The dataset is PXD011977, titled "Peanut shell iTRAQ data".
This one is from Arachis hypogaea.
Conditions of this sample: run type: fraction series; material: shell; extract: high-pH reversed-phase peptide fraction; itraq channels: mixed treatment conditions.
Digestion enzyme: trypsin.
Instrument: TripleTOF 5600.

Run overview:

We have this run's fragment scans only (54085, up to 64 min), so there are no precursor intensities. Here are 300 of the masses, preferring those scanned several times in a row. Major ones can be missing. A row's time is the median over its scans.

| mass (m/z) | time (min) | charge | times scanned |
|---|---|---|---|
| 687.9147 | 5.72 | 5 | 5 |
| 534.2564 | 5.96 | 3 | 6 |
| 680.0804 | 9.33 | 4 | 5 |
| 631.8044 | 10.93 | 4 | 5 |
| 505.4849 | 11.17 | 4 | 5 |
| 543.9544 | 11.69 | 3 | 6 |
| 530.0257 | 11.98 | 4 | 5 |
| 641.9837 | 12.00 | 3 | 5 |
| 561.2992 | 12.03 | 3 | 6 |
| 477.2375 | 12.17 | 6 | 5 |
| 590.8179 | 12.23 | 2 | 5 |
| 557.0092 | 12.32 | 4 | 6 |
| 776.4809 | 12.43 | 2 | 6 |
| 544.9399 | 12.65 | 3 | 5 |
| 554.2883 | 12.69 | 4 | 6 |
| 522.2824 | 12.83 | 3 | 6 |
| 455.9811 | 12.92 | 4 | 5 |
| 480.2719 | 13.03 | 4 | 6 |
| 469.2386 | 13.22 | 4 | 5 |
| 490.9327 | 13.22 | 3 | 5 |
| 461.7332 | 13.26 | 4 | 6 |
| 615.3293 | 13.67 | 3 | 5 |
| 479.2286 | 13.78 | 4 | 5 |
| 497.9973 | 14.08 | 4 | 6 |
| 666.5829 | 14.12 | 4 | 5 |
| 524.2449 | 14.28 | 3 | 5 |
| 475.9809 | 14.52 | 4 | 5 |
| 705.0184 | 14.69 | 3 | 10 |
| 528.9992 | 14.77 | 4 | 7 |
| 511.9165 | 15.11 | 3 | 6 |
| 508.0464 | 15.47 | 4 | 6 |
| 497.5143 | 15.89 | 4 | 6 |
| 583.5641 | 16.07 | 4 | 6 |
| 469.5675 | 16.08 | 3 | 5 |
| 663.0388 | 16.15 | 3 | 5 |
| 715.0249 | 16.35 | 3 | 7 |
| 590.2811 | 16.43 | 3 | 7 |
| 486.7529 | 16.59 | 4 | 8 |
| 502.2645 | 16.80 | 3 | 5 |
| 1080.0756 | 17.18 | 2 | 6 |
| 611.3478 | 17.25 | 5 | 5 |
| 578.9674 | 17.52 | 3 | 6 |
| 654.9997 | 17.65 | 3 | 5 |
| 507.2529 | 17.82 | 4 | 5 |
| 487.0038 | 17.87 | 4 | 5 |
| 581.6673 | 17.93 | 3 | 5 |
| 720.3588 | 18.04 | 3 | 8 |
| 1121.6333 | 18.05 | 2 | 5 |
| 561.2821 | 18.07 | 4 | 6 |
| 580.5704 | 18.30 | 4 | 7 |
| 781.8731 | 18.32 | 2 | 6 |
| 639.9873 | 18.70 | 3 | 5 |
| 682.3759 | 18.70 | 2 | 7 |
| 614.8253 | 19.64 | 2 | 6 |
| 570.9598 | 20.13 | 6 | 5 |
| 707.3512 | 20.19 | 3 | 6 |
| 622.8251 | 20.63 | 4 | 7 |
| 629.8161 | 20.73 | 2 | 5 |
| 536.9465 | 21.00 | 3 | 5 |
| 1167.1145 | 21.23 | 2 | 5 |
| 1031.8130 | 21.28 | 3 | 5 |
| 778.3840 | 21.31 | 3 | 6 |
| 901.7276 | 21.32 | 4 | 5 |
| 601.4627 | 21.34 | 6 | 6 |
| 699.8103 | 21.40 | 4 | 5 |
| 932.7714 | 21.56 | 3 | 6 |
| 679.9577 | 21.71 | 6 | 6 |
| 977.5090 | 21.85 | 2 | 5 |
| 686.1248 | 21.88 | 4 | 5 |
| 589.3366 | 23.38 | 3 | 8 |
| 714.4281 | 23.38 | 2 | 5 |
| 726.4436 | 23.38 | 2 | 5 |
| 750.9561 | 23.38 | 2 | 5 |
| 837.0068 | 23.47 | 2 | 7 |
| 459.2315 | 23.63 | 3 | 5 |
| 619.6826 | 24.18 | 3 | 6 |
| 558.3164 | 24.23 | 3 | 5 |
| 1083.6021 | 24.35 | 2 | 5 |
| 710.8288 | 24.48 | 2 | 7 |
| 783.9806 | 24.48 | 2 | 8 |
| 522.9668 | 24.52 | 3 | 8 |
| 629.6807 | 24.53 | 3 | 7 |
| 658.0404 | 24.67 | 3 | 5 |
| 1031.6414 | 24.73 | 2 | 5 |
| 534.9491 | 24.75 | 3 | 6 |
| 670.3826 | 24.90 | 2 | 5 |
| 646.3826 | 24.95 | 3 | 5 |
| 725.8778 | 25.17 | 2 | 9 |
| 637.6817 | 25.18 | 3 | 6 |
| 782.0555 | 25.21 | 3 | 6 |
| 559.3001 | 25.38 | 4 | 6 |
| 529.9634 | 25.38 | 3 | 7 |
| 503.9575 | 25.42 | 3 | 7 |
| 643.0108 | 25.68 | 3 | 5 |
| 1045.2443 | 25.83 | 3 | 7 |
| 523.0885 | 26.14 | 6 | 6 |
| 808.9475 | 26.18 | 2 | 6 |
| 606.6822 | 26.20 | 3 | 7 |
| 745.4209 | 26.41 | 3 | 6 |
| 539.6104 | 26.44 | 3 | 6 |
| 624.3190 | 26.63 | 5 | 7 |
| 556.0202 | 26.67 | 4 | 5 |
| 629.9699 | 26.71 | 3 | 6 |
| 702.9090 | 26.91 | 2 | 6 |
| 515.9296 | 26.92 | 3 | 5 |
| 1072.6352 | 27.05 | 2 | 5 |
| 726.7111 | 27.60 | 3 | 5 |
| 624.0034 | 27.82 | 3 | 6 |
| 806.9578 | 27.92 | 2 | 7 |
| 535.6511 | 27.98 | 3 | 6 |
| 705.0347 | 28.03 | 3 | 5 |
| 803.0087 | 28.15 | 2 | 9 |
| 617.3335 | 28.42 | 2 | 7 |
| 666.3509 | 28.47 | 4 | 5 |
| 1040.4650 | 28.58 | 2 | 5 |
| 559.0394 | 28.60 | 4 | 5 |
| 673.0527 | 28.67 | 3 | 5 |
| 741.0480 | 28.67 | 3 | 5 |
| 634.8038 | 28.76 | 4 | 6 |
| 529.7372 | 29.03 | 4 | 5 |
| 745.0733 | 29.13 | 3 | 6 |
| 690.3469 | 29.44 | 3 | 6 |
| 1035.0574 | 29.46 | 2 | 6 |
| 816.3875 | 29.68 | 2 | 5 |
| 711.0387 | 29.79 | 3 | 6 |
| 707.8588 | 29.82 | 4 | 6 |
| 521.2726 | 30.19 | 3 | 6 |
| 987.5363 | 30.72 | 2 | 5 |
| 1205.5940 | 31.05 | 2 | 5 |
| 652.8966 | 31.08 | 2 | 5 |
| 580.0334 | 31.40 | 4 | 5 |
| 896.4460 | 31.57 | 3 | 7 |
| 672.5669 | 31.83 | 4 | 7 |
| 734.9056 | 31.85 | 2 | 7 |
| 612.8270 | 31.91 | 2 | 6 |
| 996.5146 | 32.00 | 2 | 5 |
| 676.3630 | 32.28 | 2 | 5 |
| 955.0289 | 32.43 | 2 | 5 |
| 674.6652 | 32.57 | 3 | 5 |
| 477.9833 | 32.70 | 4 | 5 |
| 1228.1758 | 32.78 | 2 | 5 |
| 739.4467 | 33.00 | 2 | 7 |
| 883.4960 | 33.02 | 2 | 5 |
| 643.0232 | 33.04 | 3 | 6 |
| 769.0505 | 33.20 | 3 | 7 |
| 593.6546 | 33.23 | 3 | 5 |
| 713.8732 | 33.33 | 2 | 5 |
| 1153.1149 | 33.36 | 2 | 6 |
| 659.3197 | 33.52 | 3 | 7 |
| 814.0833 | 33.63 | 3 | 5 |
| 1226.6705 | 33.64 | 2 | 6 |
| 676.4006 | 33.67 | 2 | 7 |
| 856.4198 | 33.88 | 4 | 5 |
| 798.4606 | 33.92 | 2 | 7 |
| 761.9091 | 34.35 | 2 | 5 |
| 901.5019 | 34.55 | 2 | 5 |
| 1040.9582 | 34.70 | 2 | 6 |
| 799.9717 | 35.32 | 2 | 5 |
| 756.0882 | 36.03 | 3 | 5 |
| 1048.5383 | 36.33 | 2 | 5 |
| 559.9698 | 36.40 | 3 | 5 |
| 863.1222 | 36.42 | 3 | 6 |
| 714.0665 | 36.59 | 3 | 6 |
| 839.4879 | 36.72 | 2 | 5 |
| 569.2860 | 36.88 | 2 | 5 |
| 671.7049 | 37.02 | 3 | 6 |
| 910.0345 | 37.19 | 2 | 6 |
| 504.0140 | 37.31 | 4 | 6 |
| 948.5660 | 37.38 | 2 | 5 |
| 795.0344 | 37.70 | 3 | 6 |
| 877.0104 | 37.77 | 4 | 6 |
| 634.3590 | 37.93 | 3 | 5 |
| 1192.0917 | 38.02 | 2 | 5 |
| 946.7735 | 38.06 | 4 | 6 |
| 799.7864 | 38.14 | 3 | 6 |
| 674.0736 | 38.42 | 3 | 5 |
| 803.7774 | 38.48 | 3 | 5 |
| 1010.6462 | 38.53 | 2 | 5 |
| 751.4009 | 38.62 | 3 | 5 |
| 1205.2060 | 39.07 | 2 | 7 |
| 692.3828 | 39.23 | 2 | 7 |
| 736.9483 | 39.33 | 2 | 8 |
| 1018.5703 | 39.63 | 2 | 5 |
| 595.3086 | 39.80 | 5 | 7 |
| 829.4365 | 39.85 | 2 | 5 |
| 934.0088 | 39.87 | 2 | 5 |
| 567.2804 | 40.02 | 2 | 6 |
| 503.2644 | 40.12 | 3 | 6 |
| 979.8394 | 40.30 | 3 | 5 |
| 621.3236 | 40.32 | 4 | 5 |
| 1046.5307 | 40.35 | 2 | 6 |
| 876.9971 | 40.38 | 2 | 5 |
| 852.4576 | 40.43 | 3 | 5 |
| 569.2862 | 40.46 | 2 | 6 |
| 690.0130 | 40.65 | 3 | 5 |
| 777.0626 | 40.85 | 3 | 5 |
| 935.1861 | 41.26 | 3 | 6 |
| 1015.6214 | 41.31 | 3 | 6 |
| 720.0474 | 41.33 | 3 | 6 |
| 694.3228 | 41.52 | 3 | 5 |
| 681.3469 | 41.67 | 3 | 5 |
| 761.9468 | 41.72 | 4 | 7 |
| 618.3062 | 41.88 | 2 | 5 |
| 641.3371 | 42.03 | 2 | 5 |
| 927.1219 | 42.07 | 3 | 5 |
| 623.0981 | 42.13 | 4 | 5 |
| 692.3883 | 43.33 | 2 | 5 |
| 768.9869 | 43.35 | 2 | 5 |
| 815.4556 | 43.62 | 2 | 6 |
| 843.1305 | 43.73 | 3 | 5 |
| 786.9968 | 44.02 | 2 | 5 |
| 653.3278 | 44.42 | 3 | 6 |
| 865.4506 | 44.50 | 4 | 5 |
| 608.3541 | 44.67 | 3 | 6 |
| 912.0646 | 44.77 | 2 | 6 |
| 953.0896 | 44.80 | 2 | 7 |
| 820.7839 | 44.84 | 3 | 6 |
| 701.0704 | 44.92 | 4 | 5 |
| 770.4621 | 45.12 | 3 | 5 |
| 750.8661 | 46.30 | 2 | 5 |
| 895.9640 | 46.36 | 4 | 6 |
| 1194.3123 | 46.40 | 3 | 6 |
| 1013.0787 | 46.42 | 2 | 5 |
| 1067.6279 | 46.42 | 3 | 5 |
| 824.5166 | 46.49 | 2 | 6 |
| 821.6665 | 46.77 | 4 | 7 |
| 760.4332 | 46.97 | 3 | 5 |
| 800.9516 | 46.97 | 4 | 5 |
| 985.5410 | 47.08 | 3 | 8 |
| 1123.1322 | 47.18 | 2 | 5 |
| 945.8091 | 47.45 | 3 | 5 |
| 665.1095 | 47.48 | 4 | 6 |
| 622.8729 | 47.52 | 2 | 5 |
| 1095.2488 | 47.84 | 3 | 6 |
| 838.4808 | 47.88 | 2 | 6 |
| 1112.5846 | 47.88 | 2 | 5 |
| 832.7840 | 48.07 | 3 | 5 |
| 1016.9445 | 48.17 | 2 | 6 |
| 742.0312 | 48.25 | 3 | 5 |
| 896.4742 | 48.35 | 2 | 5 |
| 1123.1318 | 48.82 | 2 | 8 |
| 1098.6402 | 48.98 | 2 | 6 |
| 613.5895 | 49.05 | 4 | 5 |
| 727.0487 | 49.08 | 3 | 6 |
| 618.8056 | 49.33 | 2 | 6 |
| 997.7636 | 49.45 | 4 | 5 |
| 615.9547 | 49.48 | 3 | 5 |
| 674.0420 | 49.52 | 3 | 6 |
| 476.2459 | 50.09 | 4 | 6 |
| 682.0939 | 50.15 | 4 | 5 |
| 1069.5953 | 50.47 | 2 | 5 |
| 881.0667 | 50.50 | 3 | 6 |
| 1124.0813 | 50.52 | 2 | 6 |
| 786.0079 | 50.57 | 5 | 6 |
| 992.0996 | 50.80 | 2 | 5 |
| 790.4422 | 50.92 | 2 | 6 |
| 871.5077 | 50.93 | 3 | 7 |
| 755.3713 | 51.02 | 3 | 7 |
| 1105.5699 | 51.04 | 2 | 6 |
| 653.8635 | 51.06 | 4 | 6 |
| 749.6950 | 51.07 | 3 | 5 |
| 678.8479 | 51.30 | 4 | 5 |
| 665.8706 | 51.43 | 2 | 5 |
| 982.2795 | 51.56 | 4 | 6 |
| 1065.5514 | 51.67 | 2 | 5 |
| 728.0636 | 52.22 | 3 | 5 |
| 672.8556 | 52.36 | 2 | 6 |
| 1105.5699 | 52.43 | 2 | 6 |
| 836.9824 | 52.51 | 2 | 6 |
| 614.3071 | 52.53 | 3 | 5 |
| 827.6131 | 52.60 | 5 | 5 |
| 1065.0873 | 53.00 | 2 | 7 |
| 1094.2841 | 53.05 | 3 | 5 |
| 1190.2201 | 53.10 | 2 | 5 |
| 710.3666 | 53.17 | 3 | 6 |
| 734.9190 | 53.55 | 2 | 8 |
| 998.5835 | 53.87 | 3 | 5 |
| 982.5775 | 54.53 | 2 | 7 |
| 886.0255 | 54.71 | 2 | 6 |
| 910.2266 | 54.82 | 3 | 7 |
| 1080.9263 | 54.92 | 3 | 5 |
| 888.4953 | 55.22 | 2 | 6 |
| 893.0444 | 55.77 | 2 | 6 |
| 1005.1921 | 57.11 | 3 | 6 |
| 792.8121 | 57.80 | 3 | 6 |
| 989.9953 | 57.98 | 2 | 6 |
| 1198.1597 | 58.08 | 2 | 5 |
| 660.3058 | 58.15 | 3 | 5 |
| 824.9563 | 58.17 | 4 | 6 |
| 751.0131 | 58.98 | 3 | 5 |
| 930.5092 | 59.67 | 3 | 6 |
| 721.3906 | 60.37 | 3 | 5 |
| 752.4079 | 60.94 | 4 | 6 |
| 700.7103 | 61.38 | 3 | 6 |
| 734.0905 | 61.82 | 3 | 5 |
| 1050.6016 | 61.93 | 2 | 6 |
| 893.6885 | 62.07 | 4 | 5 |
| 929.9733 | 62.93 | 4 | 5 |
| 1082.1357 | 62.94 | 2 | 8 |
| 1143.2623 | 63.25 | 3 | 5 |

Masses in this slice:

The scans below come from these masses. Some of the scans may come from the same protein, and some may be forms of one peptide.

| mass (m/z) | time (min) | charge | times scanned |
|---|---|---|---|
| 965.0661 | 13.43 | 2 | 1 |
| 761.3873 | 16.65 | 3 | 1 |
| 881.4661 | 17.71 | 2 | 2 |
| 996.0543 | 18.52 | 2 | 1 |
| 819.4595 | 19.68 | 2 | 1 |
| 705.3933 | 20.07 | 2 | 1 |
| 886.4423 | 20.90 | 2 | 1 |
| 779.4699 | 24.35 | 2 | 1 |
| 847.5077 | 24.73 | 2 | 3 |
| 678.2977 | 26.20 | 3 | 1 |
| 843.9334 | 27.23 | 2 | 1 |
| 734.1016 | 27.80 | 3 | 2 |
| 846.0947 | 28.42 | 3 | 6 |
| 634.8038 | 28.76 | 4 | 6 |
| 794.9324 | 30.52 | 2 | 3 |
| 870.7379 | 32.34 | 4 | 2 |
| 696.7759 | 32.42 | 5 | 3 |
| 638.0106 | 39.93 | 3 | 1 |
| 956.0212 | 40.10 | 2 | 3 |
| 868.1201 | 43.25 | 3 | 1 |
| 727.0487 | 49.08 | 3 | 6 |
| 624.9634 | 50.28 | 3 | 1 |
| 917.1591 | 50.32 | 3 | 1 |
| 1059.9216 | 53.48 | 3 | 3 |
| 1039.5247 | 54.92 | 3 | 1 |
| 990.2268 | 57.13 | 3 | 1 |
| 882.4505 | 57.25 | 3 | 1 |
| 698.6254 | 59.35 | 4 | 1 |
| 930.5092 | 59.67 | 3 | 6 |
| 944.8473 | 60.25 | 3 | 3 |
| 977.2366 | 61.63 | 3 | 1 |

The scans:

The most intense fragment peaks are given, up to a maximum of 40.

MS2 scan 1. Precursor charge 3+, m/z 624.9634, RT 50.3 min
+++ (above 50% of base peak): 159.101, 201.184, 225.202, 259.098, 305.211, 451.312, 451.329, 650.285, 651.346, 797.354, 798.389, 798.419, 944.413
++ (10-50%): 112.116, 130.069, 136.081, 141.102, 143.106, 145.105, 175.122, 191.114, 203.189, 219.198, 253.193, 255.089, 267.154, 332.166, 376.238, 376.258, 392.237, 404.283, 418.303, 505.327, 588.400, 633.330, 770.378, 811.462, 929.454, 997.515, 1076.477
Candidate peptides:
1. [+304.2054]-AMSGFMFFSQMER - confident, 99%
Annotation: 175.122 [y1+]; 305.211 [cleaved tag]; 633.330 [b4-H2O+]; 650.285 [y5+]; 651.346 [b4+]; 797.354 [y6+]; 798.419 [b5+]; 929.454 [b6+]; 944.413 [y7+]

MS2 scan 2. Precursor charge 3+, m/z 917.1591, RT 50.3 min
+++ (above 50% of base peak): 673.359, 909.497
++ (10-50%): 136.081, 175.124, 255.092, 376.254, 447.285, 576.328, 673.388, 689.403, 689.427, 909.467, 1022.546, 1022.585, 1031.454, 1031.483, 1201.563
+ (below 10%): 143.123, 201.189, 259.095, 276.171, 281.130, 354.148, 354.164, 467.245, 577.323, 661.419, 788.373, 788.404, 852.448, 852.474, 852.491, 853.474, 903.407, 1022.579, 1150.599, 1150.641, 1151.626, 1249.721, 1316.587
Candidate peptides:
1. [+304.2054]-AAELYGLQVLADGIQDDPSNVTR - confident, 99%
Annotation: 276.171 [y2+]; 376.254 [b1+]; 447.285 [b2+]; 576.328 [b3+]; 661.419 [a4+]; 673.359 [y6+]; 689.403 [b4+]; 788.404 [y7+]; 852.474 [b5+]; 903.407 [y8+]; 909.497 [b6+]; 1022.585 [b7+]; 1031.483 [y9+]; 1150.641 [b8+]; 1201.563 [y11+]; 1249.721 [b9+]; 1316.587 [y12+]

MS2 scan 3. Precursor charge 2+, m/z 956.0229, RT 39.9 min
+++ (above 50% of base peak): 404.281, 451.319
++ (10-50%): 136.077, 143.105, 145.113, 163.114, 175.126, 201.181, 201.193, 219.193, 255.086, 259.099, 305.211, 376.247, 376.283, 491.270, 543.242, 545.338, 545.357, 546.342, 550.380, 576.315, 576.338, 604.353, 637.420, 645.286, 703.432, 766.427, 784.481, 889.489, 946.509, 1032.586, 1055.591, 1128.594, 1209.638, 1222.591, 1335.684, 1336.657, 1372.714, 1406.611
Candidate peptides:
1. [+304.2054]-VGDLAEGASFDSLIGR - fairly confident, 90%
Annotation: 305.211 [cleaved tag]; 376.283 [a1+]; 404.281 [b1+]; 545.338 [y5+]; 889.489 [b6+]; 946.509 [b7+]; 1222.591 [y12+]; 1335.684 [y13+]

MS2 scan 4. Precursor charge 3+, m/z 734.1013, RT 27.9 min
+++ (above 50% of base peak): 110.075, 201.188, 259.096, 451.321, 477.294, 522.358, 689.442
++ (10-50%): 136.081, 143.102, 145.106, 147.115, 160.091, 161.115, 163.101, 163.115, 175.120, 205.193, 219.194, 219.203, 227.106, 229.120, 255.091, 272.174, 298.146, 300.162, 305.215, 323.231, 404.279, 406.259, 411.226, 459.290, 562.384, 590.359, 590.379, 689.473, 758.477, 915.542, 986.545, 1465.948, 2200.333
Candidate peptides:
1. [+304.2054]-TAIVPEAITLEHVAK[+304.2054] - confident, 99%
Annotation: 406.259 [b1+]; 451.321 [y1+]; 459.290 [b2-H2O+]; 477.294 [b2+]; 522.358 [y2+]; 562.384 [a3+]; 590.379 [b3+]; 689.442 [b4+]; 758.477 [y4+]; 915.542 [b6+]

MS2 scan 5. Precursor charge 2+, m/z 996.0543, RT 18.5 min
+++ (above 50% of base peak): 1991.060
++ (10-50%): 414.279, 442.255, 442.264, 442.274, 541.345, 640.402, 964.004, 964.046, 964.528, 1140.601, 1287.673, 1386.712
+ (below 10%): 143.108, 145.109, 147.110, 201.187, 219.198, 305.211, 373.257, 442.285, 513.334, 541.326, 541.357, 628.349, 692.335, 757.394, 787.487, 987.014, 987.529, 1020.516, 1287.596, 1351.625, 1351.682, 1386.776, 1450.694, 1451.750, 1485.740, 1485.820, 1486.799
Candidate peptides:
1. [+304.2054]-HVVFGQVVEGM[+15.9949]DVVR - fairly confident, 90%
Annotation: 373.257 [y3+]; 414.279 [a1+]; 442.274 [b1+]; 541.345 [b2+]; 628.349 [y6-CH4SO+]; 640.402 [b3+]; 692.335 [y6+]; 787.487 [b4+]; 964.046 [precursor-CH4SO++]; 987.014 [precursor-H2O++]; 987.529 [precursor-NH3++]; 1140.601 [y11-CH4SO+]; 1287.673 [y12-CH4SO+]; 1351.682 [y12+]; 1485.820 [y14-CH4SO+]; 1486.799 [b11-NH3+]

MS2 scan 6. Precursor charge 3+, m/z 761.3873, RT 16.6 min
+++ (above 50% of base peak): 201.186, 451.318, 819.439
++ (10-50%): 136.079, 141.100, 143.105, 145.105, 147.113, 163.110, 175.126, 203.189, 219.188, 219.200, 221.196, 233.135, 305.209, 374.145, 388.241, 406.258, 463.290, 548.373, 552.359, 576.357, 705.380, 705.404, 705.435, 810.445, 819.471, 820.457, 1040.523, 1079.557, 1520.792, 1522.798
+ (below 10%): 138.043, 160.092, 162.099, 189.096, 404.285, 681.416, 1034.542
Candidate peptides:
1. [+304.2054]-TGLENPYYTEEETK[+304.2054] - confident, 99%
Annotation: 305.209 [cleaved tag]; 406.258 [b1+]; 451.318 [y1+]; 463.290 [b2+]; 548.373 [a3+]; 552.359 [y2+]; 576.357 [b3+]; 681.416 [y3+]; 705.404 [b4+]; 810.445 [y4+]; 819.439 [b5+]; 1040.523 [y6+]; 1079.557 [b7+]

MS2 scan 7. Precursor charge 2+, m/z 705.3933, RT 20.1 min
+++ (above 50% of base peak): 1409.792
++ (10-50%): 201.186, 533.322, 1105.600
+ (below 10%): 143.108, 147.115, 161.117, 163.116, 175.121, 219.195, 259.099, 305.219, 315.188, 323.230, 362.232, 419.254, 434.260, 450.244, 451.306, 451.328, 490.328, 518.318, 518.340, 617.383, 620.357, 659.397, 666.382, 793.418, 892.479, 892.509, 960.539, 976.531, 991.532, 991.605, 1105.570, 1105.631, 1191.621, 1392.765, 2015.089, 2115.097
Candidate peptides:
1. [+304.2054]-NVVTLEFQR - fairly confident, 90%
Annotation: 175.121 [y1+]; 419.254 [b1+]; 450.244 [y3+]; 490.328 [a2+]; 518.318 [b2+]; 617.383 [b3+]; 793.418 [y6+]; 892.479 [y7+]; 1409.792 [precursor+]

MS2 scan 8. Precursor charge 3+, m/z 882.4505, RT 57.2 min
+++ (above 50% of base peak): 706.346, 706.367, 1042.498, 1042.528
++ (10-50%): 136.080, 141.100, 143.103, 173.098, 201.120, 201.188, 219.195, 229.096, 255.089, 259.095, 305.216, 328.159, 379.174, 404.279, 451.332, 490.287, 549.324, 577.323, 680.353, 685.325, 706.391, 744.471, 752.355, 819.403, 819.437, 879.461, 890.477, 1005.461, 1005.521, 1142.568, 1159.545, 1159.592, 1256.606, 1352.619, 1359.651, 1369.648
Candidate peptides:
1. [+304.2054]-NASEIADATVNNVYQAMGFLGR - confident, 99%
Annotation: 328.159 [int. VNN]; 490.287 [b2+]; 549.324 [y5+]; 577.323 [b3+]; 680.353 [y6+]; 685.325 [y12++]; 706.367 [b4+]; 819.437 [b5+]; 879.461 [y8+]; 890.477 [b6+]; 1005.521 [b7+]; 1042.528 [y9+]; 1159.592 [b9-H2O+]; 1352.619 [y12-NH3+]; 1369.648 [y12+]

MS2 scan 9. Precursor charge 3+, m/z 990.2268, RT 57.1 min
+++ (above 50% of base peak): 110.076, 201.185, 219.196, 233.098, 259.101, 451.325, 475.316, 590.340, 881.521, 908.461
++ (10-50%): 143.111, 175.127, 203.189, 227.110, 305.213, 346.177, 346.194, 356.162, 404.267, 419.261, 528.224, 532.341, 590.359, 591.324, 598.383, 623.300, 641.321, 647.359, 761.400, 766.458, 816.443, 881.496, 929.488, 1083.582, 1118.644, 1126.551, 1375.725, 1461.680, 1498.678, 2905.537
Candidate peptides:
1. [+304.2054]-VADPELPGHFLLEQFQAQLVSAVR - fairly confident, 90%
Annotation: 305.213 [cleaved tag]; 475.316 [b2+]; 590.340 [b3+]; 816.443 [b5+]; 1083.582 [b8+]; 1118.644 [y10+]; 1375.725 [y12+]

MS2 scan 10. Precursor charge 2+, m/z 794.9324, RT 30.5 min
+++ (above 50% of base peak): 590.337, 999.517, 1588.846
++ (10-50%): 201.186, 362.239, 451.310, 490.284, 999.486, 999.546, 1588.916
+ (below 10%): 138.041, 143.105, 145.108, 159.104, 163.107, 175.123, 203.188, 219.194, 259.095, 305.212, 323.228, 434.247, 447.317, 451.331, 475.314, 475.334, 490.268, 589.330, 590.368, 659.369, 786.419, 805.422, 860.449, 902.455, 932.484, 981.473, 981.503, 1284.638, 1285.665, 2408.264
Candidate peptides:
1. [+304.2054]-GIDPPSLDMLAR - fairly confident, 90%
Annotation: 305.212 [cleaved tag]; 362.239 [b1+]; 447.317 [a2+]; 475.314 [b2+]; 490.284 [y4+]; 590.337 [b3+]; 786.419 [precursor-NH3++]; 805.422 [y7+]; 902.455 [y8+]; 981.503 [y9-H2O+]; 999.517 [y9+]

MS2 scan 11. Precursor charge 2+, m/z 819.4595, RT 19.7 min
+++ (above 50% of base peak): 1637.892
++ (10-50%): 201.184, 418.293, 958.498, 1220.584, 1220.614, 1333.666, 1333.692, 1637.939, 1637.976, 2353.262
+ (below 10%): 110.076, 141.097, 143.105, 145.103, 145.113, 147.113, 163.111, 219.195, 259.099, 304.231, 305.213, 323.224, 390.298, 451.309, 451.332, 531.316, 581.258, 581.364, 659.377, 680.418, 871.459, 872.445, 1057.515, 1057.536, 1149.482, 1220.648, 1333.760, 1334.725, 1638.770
Candidate peptides:
1. [+304.2054]-LYVSPDQVTVGR - confident, 99%
Annotation: 390.298 [a1+]; 418.293 [b1+]; 531.316 [y5+]; 581.364 [b2+]; 659.377 [y6+]; 680.418 [b3+]; 871.459 [y8+]; 958.498 [y9+]; 1057.536 [y10+]; 1220.614 [y11+]; 1637.892 [precursor+]

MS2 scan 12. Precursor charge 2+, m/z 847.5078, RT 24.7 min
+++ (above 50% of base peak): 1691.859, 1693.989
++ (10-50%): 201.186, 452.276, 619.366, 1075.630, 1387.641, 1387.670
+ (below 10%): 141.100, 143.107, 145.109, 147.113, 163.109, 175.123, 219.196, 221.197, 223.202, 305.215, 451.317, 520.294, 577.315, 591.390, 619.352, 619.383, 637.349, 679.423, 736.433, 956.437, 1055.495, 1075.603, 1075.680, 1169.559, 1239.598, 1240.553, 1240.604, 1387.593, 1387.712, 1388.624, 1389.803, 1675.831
Candidate peptides:
1. [+304.2054]-SQVPWLVEK[+304.2054] - fairly confident, 90%
Annotation: 451.317 [y1+]; 520.294 [b2+]; 619.366 [b3+]; 679.423 [y3+]; 1075.630 [y6+]; 1693.989 [precursor+]

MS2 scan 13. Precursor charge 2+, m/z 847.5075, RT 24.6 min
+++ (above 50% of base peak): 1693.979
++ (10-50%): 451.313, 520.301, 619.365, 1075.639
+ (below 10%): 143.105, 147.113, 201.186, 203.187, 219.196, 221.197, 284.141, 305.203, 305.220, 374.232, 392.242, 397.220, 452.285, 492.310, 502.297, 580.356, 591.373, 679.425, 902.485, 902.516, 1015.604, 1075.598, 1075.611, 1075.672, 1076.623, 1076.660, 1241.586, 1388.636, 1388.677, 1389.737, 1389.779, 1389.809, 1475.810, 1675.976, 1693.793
The same precursor as scan 12 and at about the same time. The peaks in common include scan 12's b2+, b3+, y1+, y3+ and y6+.
Candidate peptides:
1. [+304.2054]-SQVPWLVEK[+304.2054] - confident, 99%
Annotation: 392.242 [b1+]; 397.220 [int. PWL]; 451.313 [y1+]; 492.310 [a2+]; 502.297 [b2-H2O+]; 520.301 [b2+]; 580.356 [y2+]; 591.373 [a3+]; 619.365 [b3+]; 679.425 [y3+]; 1075.639 [y6+]

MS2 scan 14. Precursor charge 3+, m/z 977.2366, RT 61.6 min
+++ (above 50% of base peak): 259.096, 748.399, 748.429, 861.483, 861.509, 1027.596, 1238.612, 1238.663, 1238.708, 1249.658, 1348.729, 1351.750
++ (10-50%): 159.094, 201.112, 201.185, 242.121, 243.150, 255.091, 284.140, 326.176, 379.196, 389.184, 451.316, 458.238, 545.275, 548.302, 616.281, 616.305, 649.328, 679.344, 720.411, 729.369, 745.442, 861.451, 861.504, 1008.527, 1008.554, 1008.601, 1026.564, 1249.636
Candidate peptides:
1. [+304.2054]-AGDTVIFTGTVIVIPDLLALASPGER - fairly confident, 90%
Annotation: 326.176 [int. IPD]; 458.238 [y4+]; 545.275 [y5+]; 548.302 [b3+]; 616.305 [y6+]; 748.429 [b5+]; 861.504 [b6+]; 1008.554 [b7+]; 1008.601 [y10-H2O+]; 1026.564 [y20-NH3++]; 1238.663 [y12+]; 1249.658 [b10-H2O+]; 1348.729 [b11-H2O+]; 1351.750 [y13+]

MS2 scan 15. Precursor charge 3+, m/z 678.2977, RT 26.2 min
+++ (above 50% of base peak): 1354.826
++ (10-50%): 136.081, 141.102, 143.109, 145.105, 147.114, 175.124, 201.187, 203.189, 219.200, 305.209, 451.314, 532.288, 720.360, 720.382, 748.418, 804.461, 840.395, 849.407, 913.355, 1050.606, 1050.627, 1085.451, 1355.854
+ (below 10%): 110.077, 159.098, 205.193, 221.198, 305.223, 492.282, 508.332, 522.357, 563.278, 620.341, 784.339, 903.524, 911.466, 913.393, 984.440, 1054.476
Candidate peptides:
1. [+304.2054]-WNDEVTAEDMEAYR - fairly confident, 90%
Annotation: 720.360 [b3+]; 784.339 [y6+]; 849.407 [b4+]; 913.355 [y7+]; 1085.451 [y9+]

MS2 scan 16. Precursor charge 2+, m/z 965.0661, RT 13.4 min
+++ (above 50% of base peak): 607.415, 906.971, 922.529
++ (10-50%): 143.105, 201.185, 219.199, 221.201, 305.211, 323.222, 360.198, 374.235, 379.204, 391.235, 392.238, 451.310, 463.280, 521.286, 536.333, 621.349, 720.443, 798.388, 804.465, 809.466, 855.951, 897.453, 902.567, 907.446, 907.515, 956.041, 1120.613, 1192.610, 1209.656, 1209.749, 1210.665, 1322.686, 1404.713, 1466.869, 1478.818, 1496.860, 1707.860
Candidate peptides:
1. [+304.2054]-SATGVGVMLSDRK[+304.2054] - confident, 99%
Annotation: 305.211 [cleaved tag]; 392.238 [b1+]; 451.310 [y1+]; 463.280 [b2+]; 536.333 [a3+]; 607.415 [y2+]; 621.349 [b4+]; 809.466 [y4+]; 956.041 [precursor-H2O++]; 1120.613 [b9+]; 1322.686 [b11+]; 1478.818 [b12+]

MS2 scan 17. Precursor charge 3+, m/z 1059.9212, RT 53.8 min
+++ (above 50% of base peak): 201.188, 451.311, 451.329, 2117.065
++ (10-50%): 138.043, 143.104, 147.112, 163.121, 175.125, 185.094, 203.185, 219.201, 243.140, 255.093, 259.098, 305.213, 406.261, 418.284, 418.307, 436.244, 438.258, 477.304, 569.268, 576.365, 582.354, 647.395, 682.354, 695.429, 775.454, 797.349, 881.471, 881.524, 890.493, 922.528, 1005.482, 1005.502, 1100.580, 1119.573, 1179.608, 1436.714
Candidate peptides:
1. [+304.2054]-TAVAQDDISGDGTTSTVIFIGELMK[+304.2054] - fairly confident, 90%
Annotation: 305.213 [cleaved tag]; 406.261 [b1+]; 451.311 [y1+]; 477.304 [b2+]; 576.365 [b3+]; 582.354 [y2+]; 647.395 [b4+]; 695.429 [y3+]; 775.454 [b5+]; 890.493 [b6+]; 1005.502 [b7+]; 1100.580 [b8-H2O+]

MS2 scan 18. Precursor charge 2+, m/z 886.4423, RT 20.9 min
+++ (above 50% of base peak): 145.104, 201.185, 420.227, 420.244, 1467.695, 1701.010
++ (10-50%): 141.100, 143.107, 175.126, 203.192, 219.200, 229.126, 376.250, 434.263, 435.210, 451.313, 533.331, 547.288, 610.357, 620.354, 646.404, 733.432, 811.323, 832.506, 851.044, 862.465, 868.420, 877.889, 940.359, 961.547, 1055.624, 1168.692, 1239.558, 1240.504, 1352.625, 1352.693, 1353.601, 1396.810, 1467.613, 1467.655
Candidate peptides:
1. [+304.2054]-DLSLVESSSDMER - confident, 99%
Annotation: 420.244 [b1+]; 435.210 [y3+]; 533.331 [b2+]; 620.354 [b3+]; 733.432 [b4+]; 811.323 [y7+]; 832.506 [b5+]; 940.359 [y8+]; 961.547 [b6+]; 1239.558 [y11+]; 1352.625 [y12+]

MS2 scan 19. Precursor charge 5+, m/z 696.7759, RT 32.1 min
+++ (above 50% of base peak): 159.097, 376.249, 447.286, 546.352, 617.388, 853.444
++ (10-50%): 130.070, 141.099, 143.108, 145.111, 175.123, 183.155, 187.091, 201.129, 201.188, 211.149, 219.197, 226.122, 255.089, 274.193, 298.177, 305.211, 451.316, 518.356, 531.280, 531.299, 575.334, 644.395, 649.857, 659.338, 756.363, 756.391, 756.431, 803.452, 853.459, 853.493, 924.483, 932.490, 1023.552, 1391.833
Candidate peptides:
1. [+304.2054]-AAVAWEPNK[+304.2054]PLSIEDVQVAPPQAGEVR - fairly confident, 90%
Annotation: 274.193 [y2+]; 305.211 [cleaved tag]; 376.249 [b1+]; 447.286 [b2+]; 518.356 [a3+]; 531.280 [y5+]; 546.352 [b3+]; 617.388 [b4+]; 644.395 [int. PNK[+304.2054]]; 659.338 [y6+]; 756.391 [y7+]; 803.452 [b5+]; 853.459 [y8+]; 924.483 [y9+]; 1023.552 [y10+]

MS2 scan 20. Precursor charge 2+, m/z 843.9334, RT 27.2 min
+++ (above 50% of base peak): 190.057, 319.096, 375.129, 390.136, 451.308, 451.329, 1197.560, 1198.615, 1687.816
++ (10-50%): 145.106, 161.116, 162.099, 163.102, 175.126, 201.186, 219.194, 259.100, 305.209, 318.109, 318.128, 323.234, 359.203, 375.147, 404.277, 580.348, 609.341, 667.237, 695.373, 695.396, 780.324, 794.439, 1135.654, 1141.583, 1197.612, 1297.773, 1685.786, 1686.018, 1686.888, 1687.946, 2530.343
Candidate peptides:
1. [+42.0106]-M[+15.9949]EAYGGILVDEK[+304.2054] - fairly confident, 90%
Annotation: 319.096 [b2+]; 390.136 [b3+]; 667.237 [b6+]; 695.396 [y3+]; 780.324 [b7+]

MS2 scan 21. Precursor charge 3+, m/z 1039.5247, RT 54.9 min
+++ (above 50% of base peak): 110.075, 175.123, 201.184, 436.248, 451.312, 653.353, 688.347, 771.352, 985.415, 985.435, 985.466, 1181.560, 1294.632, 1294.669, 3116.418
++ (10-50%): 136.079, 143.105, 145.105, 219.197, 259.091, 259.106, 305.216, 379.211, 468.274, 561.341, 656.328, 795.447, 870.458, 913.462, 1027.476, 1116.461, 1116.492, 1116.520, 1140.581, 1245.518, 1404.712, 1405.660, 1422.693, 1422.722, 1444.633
Candidate peptides:
1. [+304.2054]-MYGDVDMEAQIHQLEQEAYSSVLR - fairly confident, 90%
Annotation: 136.079 [immonium Y]; 436.248 [b1+]; 561.341 [y5+]; 656.328 [b3+]; 771.352 [b4+]; 795.447 [y7+]; 985.466 [b6+]; 1116.492 [b7+]; 1181.560 [y10+]; 1294.669 [y11+]; 1404.712 [y12-H2O+]; 1422.722 [y12+]; 1444.633 [b10+]

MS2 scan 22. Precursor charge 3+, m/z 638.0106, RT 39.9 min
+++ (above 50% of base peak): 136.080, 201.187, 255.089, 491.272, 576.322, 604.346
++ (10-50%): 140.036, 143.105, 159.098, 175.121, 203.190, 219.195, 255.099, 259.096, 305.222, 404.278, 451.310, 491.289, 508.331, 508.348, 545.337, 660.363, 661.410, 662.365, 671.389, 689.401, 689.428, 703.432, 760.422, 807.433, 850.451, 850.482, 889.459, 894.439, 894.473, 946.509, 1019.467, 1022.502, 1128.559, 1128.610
Candidate peptides:
1. [+304.2054]-VGDLAEGASFDSLIGR selected as M+1 - confident, 99%
Annotation: 175.121 [y1+]; 404.278 [b1+]; 545.337 [y5+]; 576.322 [b3+]; 660.363 [y6+]; 661.410 [a4+]; 671.389 [b4-H2O+]; 689.401 [b4+]; 807.433 [y7+]; 894.473 [y8+]; 946.509 [b7+]

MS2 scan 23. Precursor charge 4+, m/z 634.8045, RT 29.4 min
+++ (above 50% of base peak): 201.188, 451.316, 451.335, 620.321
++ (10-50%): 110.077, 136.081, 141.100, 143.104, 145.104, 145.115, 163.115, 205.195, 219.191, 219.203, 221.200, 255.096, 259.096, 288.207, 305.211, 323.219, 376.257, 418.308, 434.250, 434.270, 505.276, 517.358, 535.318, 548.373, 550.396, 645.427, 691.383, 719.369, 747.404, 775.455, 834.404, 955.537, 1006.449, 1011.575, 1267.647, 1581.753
Candidate peptides:
1. [+304.2054]-EADVDGDGQINYEEFVK[+304.2054] - fairly confident, 90%
Annotation: 305.211 [cleaved tag]; 434.250 [b1+]; 451.316 [y1+]; 550.396 [y2+]; 620.321 [b3+]; 834.404 [b5+]; 955.537 [y5+]; 1006.449 [b7+]; 1581.753 [b12+]

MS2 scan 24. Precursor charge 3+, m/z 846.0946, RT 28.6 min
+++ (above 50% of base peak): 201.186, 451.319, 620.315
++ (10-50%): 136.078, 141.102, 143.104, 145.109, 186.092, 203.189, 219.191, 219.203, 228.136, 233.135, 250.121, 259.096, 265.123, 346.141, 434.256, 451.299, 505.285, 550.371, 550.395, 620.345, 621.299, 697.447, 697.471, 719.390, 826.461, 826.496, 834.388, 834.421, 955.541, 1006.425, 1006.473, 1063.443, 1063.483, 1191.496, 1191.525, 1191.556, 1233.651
Same neutral mass as scan 23, in a different charge state. The peaks in common include that scan's b1+, b3+, b5+, y1+, y2+ and y5+.
Candidate peptides:
1. [+304.2054]-EADVDGDGQINYEEFVK[+304.2054] - confident, 99%
Annotation: 136.078 [immonium Y]; 228.136 [int. IN]; 434.256 [b1+]; 451.319 [y1+]; 505.285 [b2+]; 550.395 [y2+]; 620.315 [b3+]; 697.447 [y3+]; 719.390 [b4+]; 826.496 [y4+]; 834.421 [b5+]; 955.541 [y5+]; 1006.473 [b7+]; 1063.483 [b8+]; 1191.556 [b9+]

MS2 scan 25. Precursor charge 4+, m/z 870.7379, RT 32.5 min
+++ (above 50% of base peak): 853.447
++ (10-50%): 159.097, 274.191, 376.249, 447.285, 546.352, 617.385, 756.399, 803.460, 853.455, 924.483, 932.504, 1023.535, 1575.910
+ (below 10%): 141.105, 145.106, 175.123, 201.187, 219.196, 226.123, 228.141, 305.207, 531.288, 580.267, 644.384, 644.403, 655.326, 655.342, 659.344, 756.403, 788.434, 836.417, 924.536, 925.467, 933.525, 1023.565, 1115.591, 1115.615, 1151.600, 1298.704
Same neutral mass as scan 19, at another charge and at about the same time. Recurring here: that scan's b5+, y2+, y5+, y6+, y7+, y8+, y9+ and y10+.
Candidate peptides:
1. [+304.2054]-AAVAWEPNK[+304.2054]PLSIEDVQVAPPQAGEVR - confident, 99%
Annotation: 274.191 [y2+]; 376.249 [b1+]; 447.285 [b2+]; 531.288 [y5+]; 546.352 [b3+]; 580.267 [int. PPQAGE]; 617.385 [b4+]; 644.403 [int. PNK[+304.2054]]; 655.326 [int. PLSIED]; 659.344 [y6+]; 756.399 [y7+]; 803.460 [b5+]; 836.417 [y8-NH3+]; 853.455 [y8+]; 924.483 [y9+]; 932.504 [b6+]; 1023.565 [y10+]; 1115.615 [b15++]; 1151.600 [y11+]; 1575.910 [b9+]

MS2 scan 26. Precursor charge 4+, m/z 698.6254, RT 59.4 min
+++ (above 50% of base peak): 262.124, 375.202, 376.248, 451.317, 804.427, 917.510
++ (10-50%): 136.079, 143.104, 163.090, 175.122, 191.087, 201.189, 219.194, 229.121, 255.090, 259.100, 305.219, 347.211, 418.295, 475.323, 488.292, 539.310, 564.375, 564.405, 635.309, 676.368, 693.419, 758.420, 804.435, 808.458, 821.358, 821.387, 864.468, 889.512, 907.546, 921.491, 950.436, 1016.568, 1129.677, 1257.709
Candidate peptides:
1. [+304.2054]-AYHQIVLQILDQLEGEMISER selected as M+2 - fairly confident, 85%
2. [+304.2054]-AYHQIVLQILDQ[+0.9840]LEGEMISER selected as M+1 - doubtful, 10%
The extra dalton could be deamidation or an isotope peak.
Annotation under the best match: 175.122 [y1+]; 376.248 [b1+]; 539.310 [b2+]; 635.309 [y5+]; 676.368 [b3+]; 804.427 [b4+]; 821.387 [y7+]; 889.512 [a5+]; 917.510 [b5+]; 950.436 [y8+]; 1016.568 [b6+]; 1129.677 [b7+]; 1257.709 [b8+]

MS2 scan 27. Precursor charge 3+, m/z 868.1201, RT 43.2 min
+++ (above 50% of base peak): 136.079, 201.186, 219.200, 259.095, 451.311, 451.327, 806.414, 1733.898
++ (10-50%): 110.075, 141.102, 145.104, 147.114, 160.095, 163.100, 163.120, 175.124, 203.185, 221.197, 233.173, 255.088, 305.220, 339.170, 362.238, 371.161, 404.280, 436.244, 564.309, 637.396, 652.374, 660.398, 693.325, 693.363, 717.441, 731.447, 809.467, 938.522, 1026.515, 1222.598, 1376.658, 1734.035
Candidate peptides:
1. [+304.2054]-MQEIYGASGYFLEGN[+0.9840]SVK[+304.2054] - leaning, 70%
Annotation: 451.311 [y1+]; 564.309 [b2+]; 693.363 [b3+]; 809.467 [y5+]; 938.522 [y6+]; 1026.515 [b6+]

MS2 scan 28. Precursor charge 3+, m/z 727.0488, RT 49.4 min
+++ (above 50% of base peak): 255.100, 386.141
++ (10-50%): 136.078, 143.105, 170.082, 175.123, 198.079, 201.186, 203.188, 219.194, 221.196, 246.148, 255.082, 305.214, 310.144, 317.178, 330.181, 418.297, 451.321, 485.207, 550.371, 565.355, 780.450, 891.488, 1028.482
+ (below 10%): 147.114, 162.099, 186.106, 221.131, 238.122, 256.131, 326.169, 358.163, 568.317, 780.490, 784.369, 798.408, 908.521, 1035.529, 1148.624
Candidate peptides:
1. [+304.2054]-LFPPDYNPFYAGFGNR - tentative, 60%
Annotation: 136.078 [immonium Y]; 305.214 [cleaved tag]; 418.297 [b1+]; 565.355 [b2+]; 784.369 [y7+]; 1028.482 [y9+]

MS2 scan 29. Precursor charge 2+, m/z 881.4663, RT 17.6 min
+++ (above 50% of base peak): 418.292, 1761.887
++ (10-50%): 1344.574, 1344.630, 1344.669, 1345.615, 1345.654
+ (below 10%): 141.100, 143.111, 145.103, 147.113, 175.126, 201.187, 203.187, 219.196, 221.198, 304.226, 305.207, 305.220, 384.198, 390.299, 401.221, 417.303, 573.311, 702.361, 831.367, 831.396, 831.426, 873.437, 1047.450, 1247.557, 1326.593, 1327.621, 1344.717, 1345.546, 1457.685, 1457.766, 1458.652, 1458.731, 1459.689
Candidate peptides:
1. [+304.2054]-LPSITDEEATPER - fairly confident, 90%
Annotation: 390.299 [a1+]; 401.221 [y3+]; 418.292 [b1+]; 831.396 [y7+]; 1047.450 [y9+]; 1247.557 [y11+]; 1326.593 [y12-H2O+]; 1327.621 [y12-NH3+]; 1344.630 [y12+]

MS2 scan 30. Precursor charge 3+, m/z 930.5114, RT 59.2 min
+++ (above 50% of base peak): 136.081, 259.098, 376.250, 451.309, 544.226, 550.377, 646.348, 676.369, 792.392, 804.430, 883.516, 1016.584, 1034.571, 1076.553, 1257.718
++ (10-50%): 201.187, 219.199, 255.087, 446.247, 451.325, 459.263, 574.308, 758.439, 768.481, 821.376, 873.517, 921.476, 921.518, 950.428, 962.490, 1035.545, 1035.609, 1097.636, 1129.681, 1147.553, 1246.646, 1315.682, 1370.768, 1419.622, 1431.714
Candidate peptides:
1. [+304.2054]-AYHQIVLQILDQLEGEMISER - fairly confident, 90%
Annotation: 376.250 [b1+]; 459.263 [b5++]; 676.369 [b3+]; 804.430 [b4+]; 821.376 [y7+]; 950.428 [y8+]; 1016.584 [b6+]; 1129.681 [b7+]; 1257.718 [b8+]

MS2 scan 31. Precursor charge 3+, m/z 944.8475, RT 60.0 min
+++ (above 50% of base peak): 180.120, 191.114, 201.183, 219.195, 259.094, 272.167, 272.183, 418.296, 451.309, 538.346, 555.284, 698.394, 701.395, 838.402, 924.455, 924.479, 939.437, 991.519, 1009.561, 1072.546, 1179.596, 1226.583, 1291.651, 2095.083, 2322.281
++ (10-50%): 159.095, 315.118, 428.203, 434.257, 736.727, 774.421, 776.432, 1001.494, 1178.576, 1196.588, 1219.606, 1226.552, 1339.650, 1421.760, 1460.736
Candidate peptides:
1. [+304.2054]-DAFAETLGSLLALGMNPEAQVQPR - tentative, 60%
Annotation: 272.167 [y2+]; 698.394 [y6+]; 838.402 [b5+]; 924.479 [y8+]; 1178.576 [b9-H2O+]; 1196.588 [b9+]; 1226.583 [y11+]; 1291.651 [b10-H2O+]; 1339.650 [y12+]

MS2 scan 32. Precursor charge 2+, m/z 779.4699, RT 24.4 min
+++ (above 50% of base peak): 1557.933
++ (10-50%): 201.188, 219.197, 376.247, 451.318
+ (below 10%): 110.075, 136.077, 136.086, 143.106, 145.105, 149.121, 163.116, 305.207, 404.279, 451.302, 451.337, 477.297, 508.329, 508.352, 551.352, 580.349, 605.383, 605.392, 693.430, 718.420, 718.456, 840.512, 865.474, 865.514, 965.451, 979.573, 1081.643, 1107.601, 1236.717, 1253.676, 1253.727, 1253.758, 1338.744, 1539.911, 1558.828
Candidate peptides:
1. [+304.2054]-ATLQFLEK[+304.2054] - fairly confident, 90%
Annotation: 376.247 [b1+]; 451.318 [y1+]; 477.297 [b2+]; 580.349 [y2+]; 840.512 [y4+]; 865.514 [b5+]; 1081.643 [y6+]

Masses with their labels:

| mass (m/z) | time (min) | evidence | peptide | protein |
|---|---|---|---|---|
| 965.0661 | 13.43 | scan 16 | [+304.2054]-SATGVGVMLSDRK[+304.2054] | S-(hydroxymethyl)glutathione dehydrogenase (A0A445CPZ0) |
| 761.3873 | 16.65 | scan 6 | [+304.2054]-TGLENPYYTEEETK[+304.2054] | ycf1 |
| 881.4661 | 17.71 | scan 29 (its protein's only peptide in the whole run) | [+304.2054]-LPSITDEEATPER | MHD domain-containing protein (A0A445DPR4) (rests on one peptide) |
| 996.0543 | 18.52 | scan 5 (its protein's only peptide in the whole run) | [+304.2054]-HVVFGQVVEGM[+15.9949]DVVR | a variant or close relative of Peptidyl-prolyl cis-trans isomerase (A0A444XS96) (rests on one peptide) |
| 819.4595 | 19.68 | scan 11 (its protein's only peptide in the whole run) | [+304.2054]-LYVSPDQVTVGR | MACPF domain-containing protein (A0A444WX44) (rests on one peptide) |
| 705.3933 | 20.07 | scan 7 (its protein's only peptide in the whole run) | [+304.2054]-NVVTLEFQR | Uncharacterized protein (A0A444YWZ4) (rests on one peptide) |
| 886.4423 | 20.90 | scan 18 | [+304.2054]-DLSLVESSSDMER | HEAT repeat-containing protein 5B (A0A445D9W0) |
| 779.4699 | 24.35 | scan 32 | [+304.2054]-ATLQFLEK[+304.2054] | T-complex protein 1 subunit zeta (A0A445D9Y2) |
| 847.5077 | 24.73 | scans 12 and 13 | [+304.2054]-SQVPWLVEK[+304.2054] | S-(hydroxymethyl)glutathione dehydrogenase (A0A445CPZ0) |
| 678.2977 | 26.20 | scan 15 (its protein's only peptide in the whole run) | [+304.2054]-WNDEVTAEDMEAYR | Pre-mRNA-splicing factor SLU7 (A0A444YYN1) (rests on one peptide) |
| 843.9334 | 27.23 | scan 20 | [+42.0106]-M[+15.9949]EAYGGILVDEK[+304.2054] | DNA replication licensing factor MCM6 (A0A444ZGG8) |
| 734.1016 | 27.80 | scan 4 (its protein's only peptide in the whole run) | [+304.2054]-TAIVPEAITLEHVAK[+304.2054] | SUN domain-containing protein (A0A445AZH4) (rests on one peptide) |
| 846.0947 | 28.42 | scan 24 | [+304.2054]-EADVDGDGQINYEEFVK[+304.2054] | CAM |
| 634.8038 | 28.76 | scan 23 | [+304.2054]-EADVDGDGQINYEEFVK[+304.2054] | CAM |
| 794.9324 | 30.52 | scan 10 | [+304.2054]-GIDPPSLDMLAR | T-complex protein 1 subunit zeta (A0A445D9Y2) |
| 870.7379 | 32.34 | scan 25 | [+304.2054]-AAVAWEPNK[+304.2054]PLSIEDVQVAPPQAGEVR | S-(hydroxymethyl)glutathione dehydrogenase (A0A445CPZ0) |
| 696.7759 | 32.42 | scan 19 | [+304.2054]-AAVAWEPNK[+304.2054]PLSIEDVQVAPPQAGEVR | S-(hydroxymethyl)glutathione dehydrogenase (A0A445CPZ0) |
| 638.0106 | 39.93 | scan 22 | [+304.2054]-VGDLAEGASFDSLIGR selected as M+1 | ENT domain-containing protein (A0A445C0I9) |
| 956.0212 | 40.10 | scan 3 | [+304.2054]-VGDLAEGASFDSLIGR | ENT domain-containing protein (A0A445C0I9) |
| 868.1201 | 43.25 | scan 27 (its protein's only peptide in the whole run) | [+304.2054]-MQEIYGASGYFLEGN[+0.9840]SVK[+304.2054] (uncertain) | Xaa-Pro aminopeptidase P (A0A444Z9S5), if the peptide is right (rests on one peptide) |
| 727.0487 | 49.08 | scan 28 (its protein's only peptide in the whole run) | [+304.2054]-LFPPDYNPFYAGFGNR (uncertain) | phosphatidate phosphatase (A0A445AGE6), if the peptide is right (rests on one peptide) |
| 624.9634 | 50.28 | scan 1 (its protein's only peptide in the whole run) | [+304.2054]-AMSGFMFFSQMER | FACT complex subunit SSRP1 (A0A444X808) (rests on one peptide) |
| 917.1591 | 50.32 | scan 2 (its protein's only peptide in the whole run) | [+304.2054]-AAELYGLQVLADGIQDDPSNVTR | Arogenate dehydratase (A0A444Y7L1) (rests on one peptide) |
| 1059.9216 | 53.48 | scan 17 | [+304.2054]-TAVAQDDISGDGTTSTVIFIGELMK[+304.2054] | T-complex protein 1 subunit zeta (A0A445D9Y2) |
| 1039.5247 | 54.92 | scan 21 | [+304.2054]-MYGDVDMEAQIHQLEQEAYSSVLR | ENT domain-containing protein (A0A445C0I9) |
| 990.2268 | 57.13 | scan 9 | [+304.2054]-VADPELPGHFLLEQFQAQLVSAVR | HEAT repeat-containing protein 5B (A0A445D9W0) |
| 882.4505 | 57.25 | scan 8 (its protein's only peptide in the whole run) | [+304.2054]-NASEIADATVNNVYQAMGFLGR | tryptophan--tRNA ligase (A0A445BU39) (rests on one peptide) |
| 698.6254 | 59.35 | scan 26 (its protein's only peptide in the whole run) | [+304.2054]-AYHQIVLQILDQLEGEMISER selected as M+2 | SH3 domain-containing protein (A0A445E2X0) (rests on one peptide) |
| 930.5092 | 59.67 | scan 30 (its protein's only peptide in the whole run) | [+304.2054]-AYHQIVLQILDQLEGEMISER | SH3 domain-containing protein (A0A445E2X0) (rests on one peptide) |
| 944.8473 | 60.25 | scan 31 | [+304.2054]-DAFAETLGSLLALGMNPEAQVQPR (uncertain) | HEAT repeat-containing protein 5B (A0A445D9W0), if the peptide is right |
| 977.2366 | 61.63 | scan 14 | [+304.2054]-AGDTVIFTGTVIVIPDLLALASPGER | DNA replication licensing factor MCM6 (A0A444ZGG8) |

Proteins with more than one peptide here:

- Scans 3, 21 and 22: 2 peptides of ENT domain-containing protein (Ahy_A08g040700, A0A445C0I9). These scans cover residues 55-78 and 238-253 of its 441 residues.
- Scans 9 and 18: 2 peptides of HEAT repeat-containing protein 5B (Ahy_A04g017089, A0A445D9W0). These scans cover residues 1159-1182 and 1977-1989 of its 2183 residues. Scan 31 may belong here too.
- Scans 10, 17 and 32: 3 peptides of T-complex protein 1 subunit zeta (Ahy_A04g017088, A0A445D9Y2). These scans cover residues 79-103, 128-135 and 299-310 of its 565 residues.
- Scans 12, 13, 16, 19 and 25: 3 peptides of S-(hydroxymethyl)glutathione dehydrogenase (Ahy_A06g027814, A0A445CPZ0). These scans cover residues 12-38, 118-130 and 329-337 of its 379 residues.
- Scans 14 and 20: 2 peptides of DNA replication licensing factor MCM6 (Ahy_B04g070362, A0A444ZGG8). These scans cover residues 1-12 and 234-259 of its 835 residues.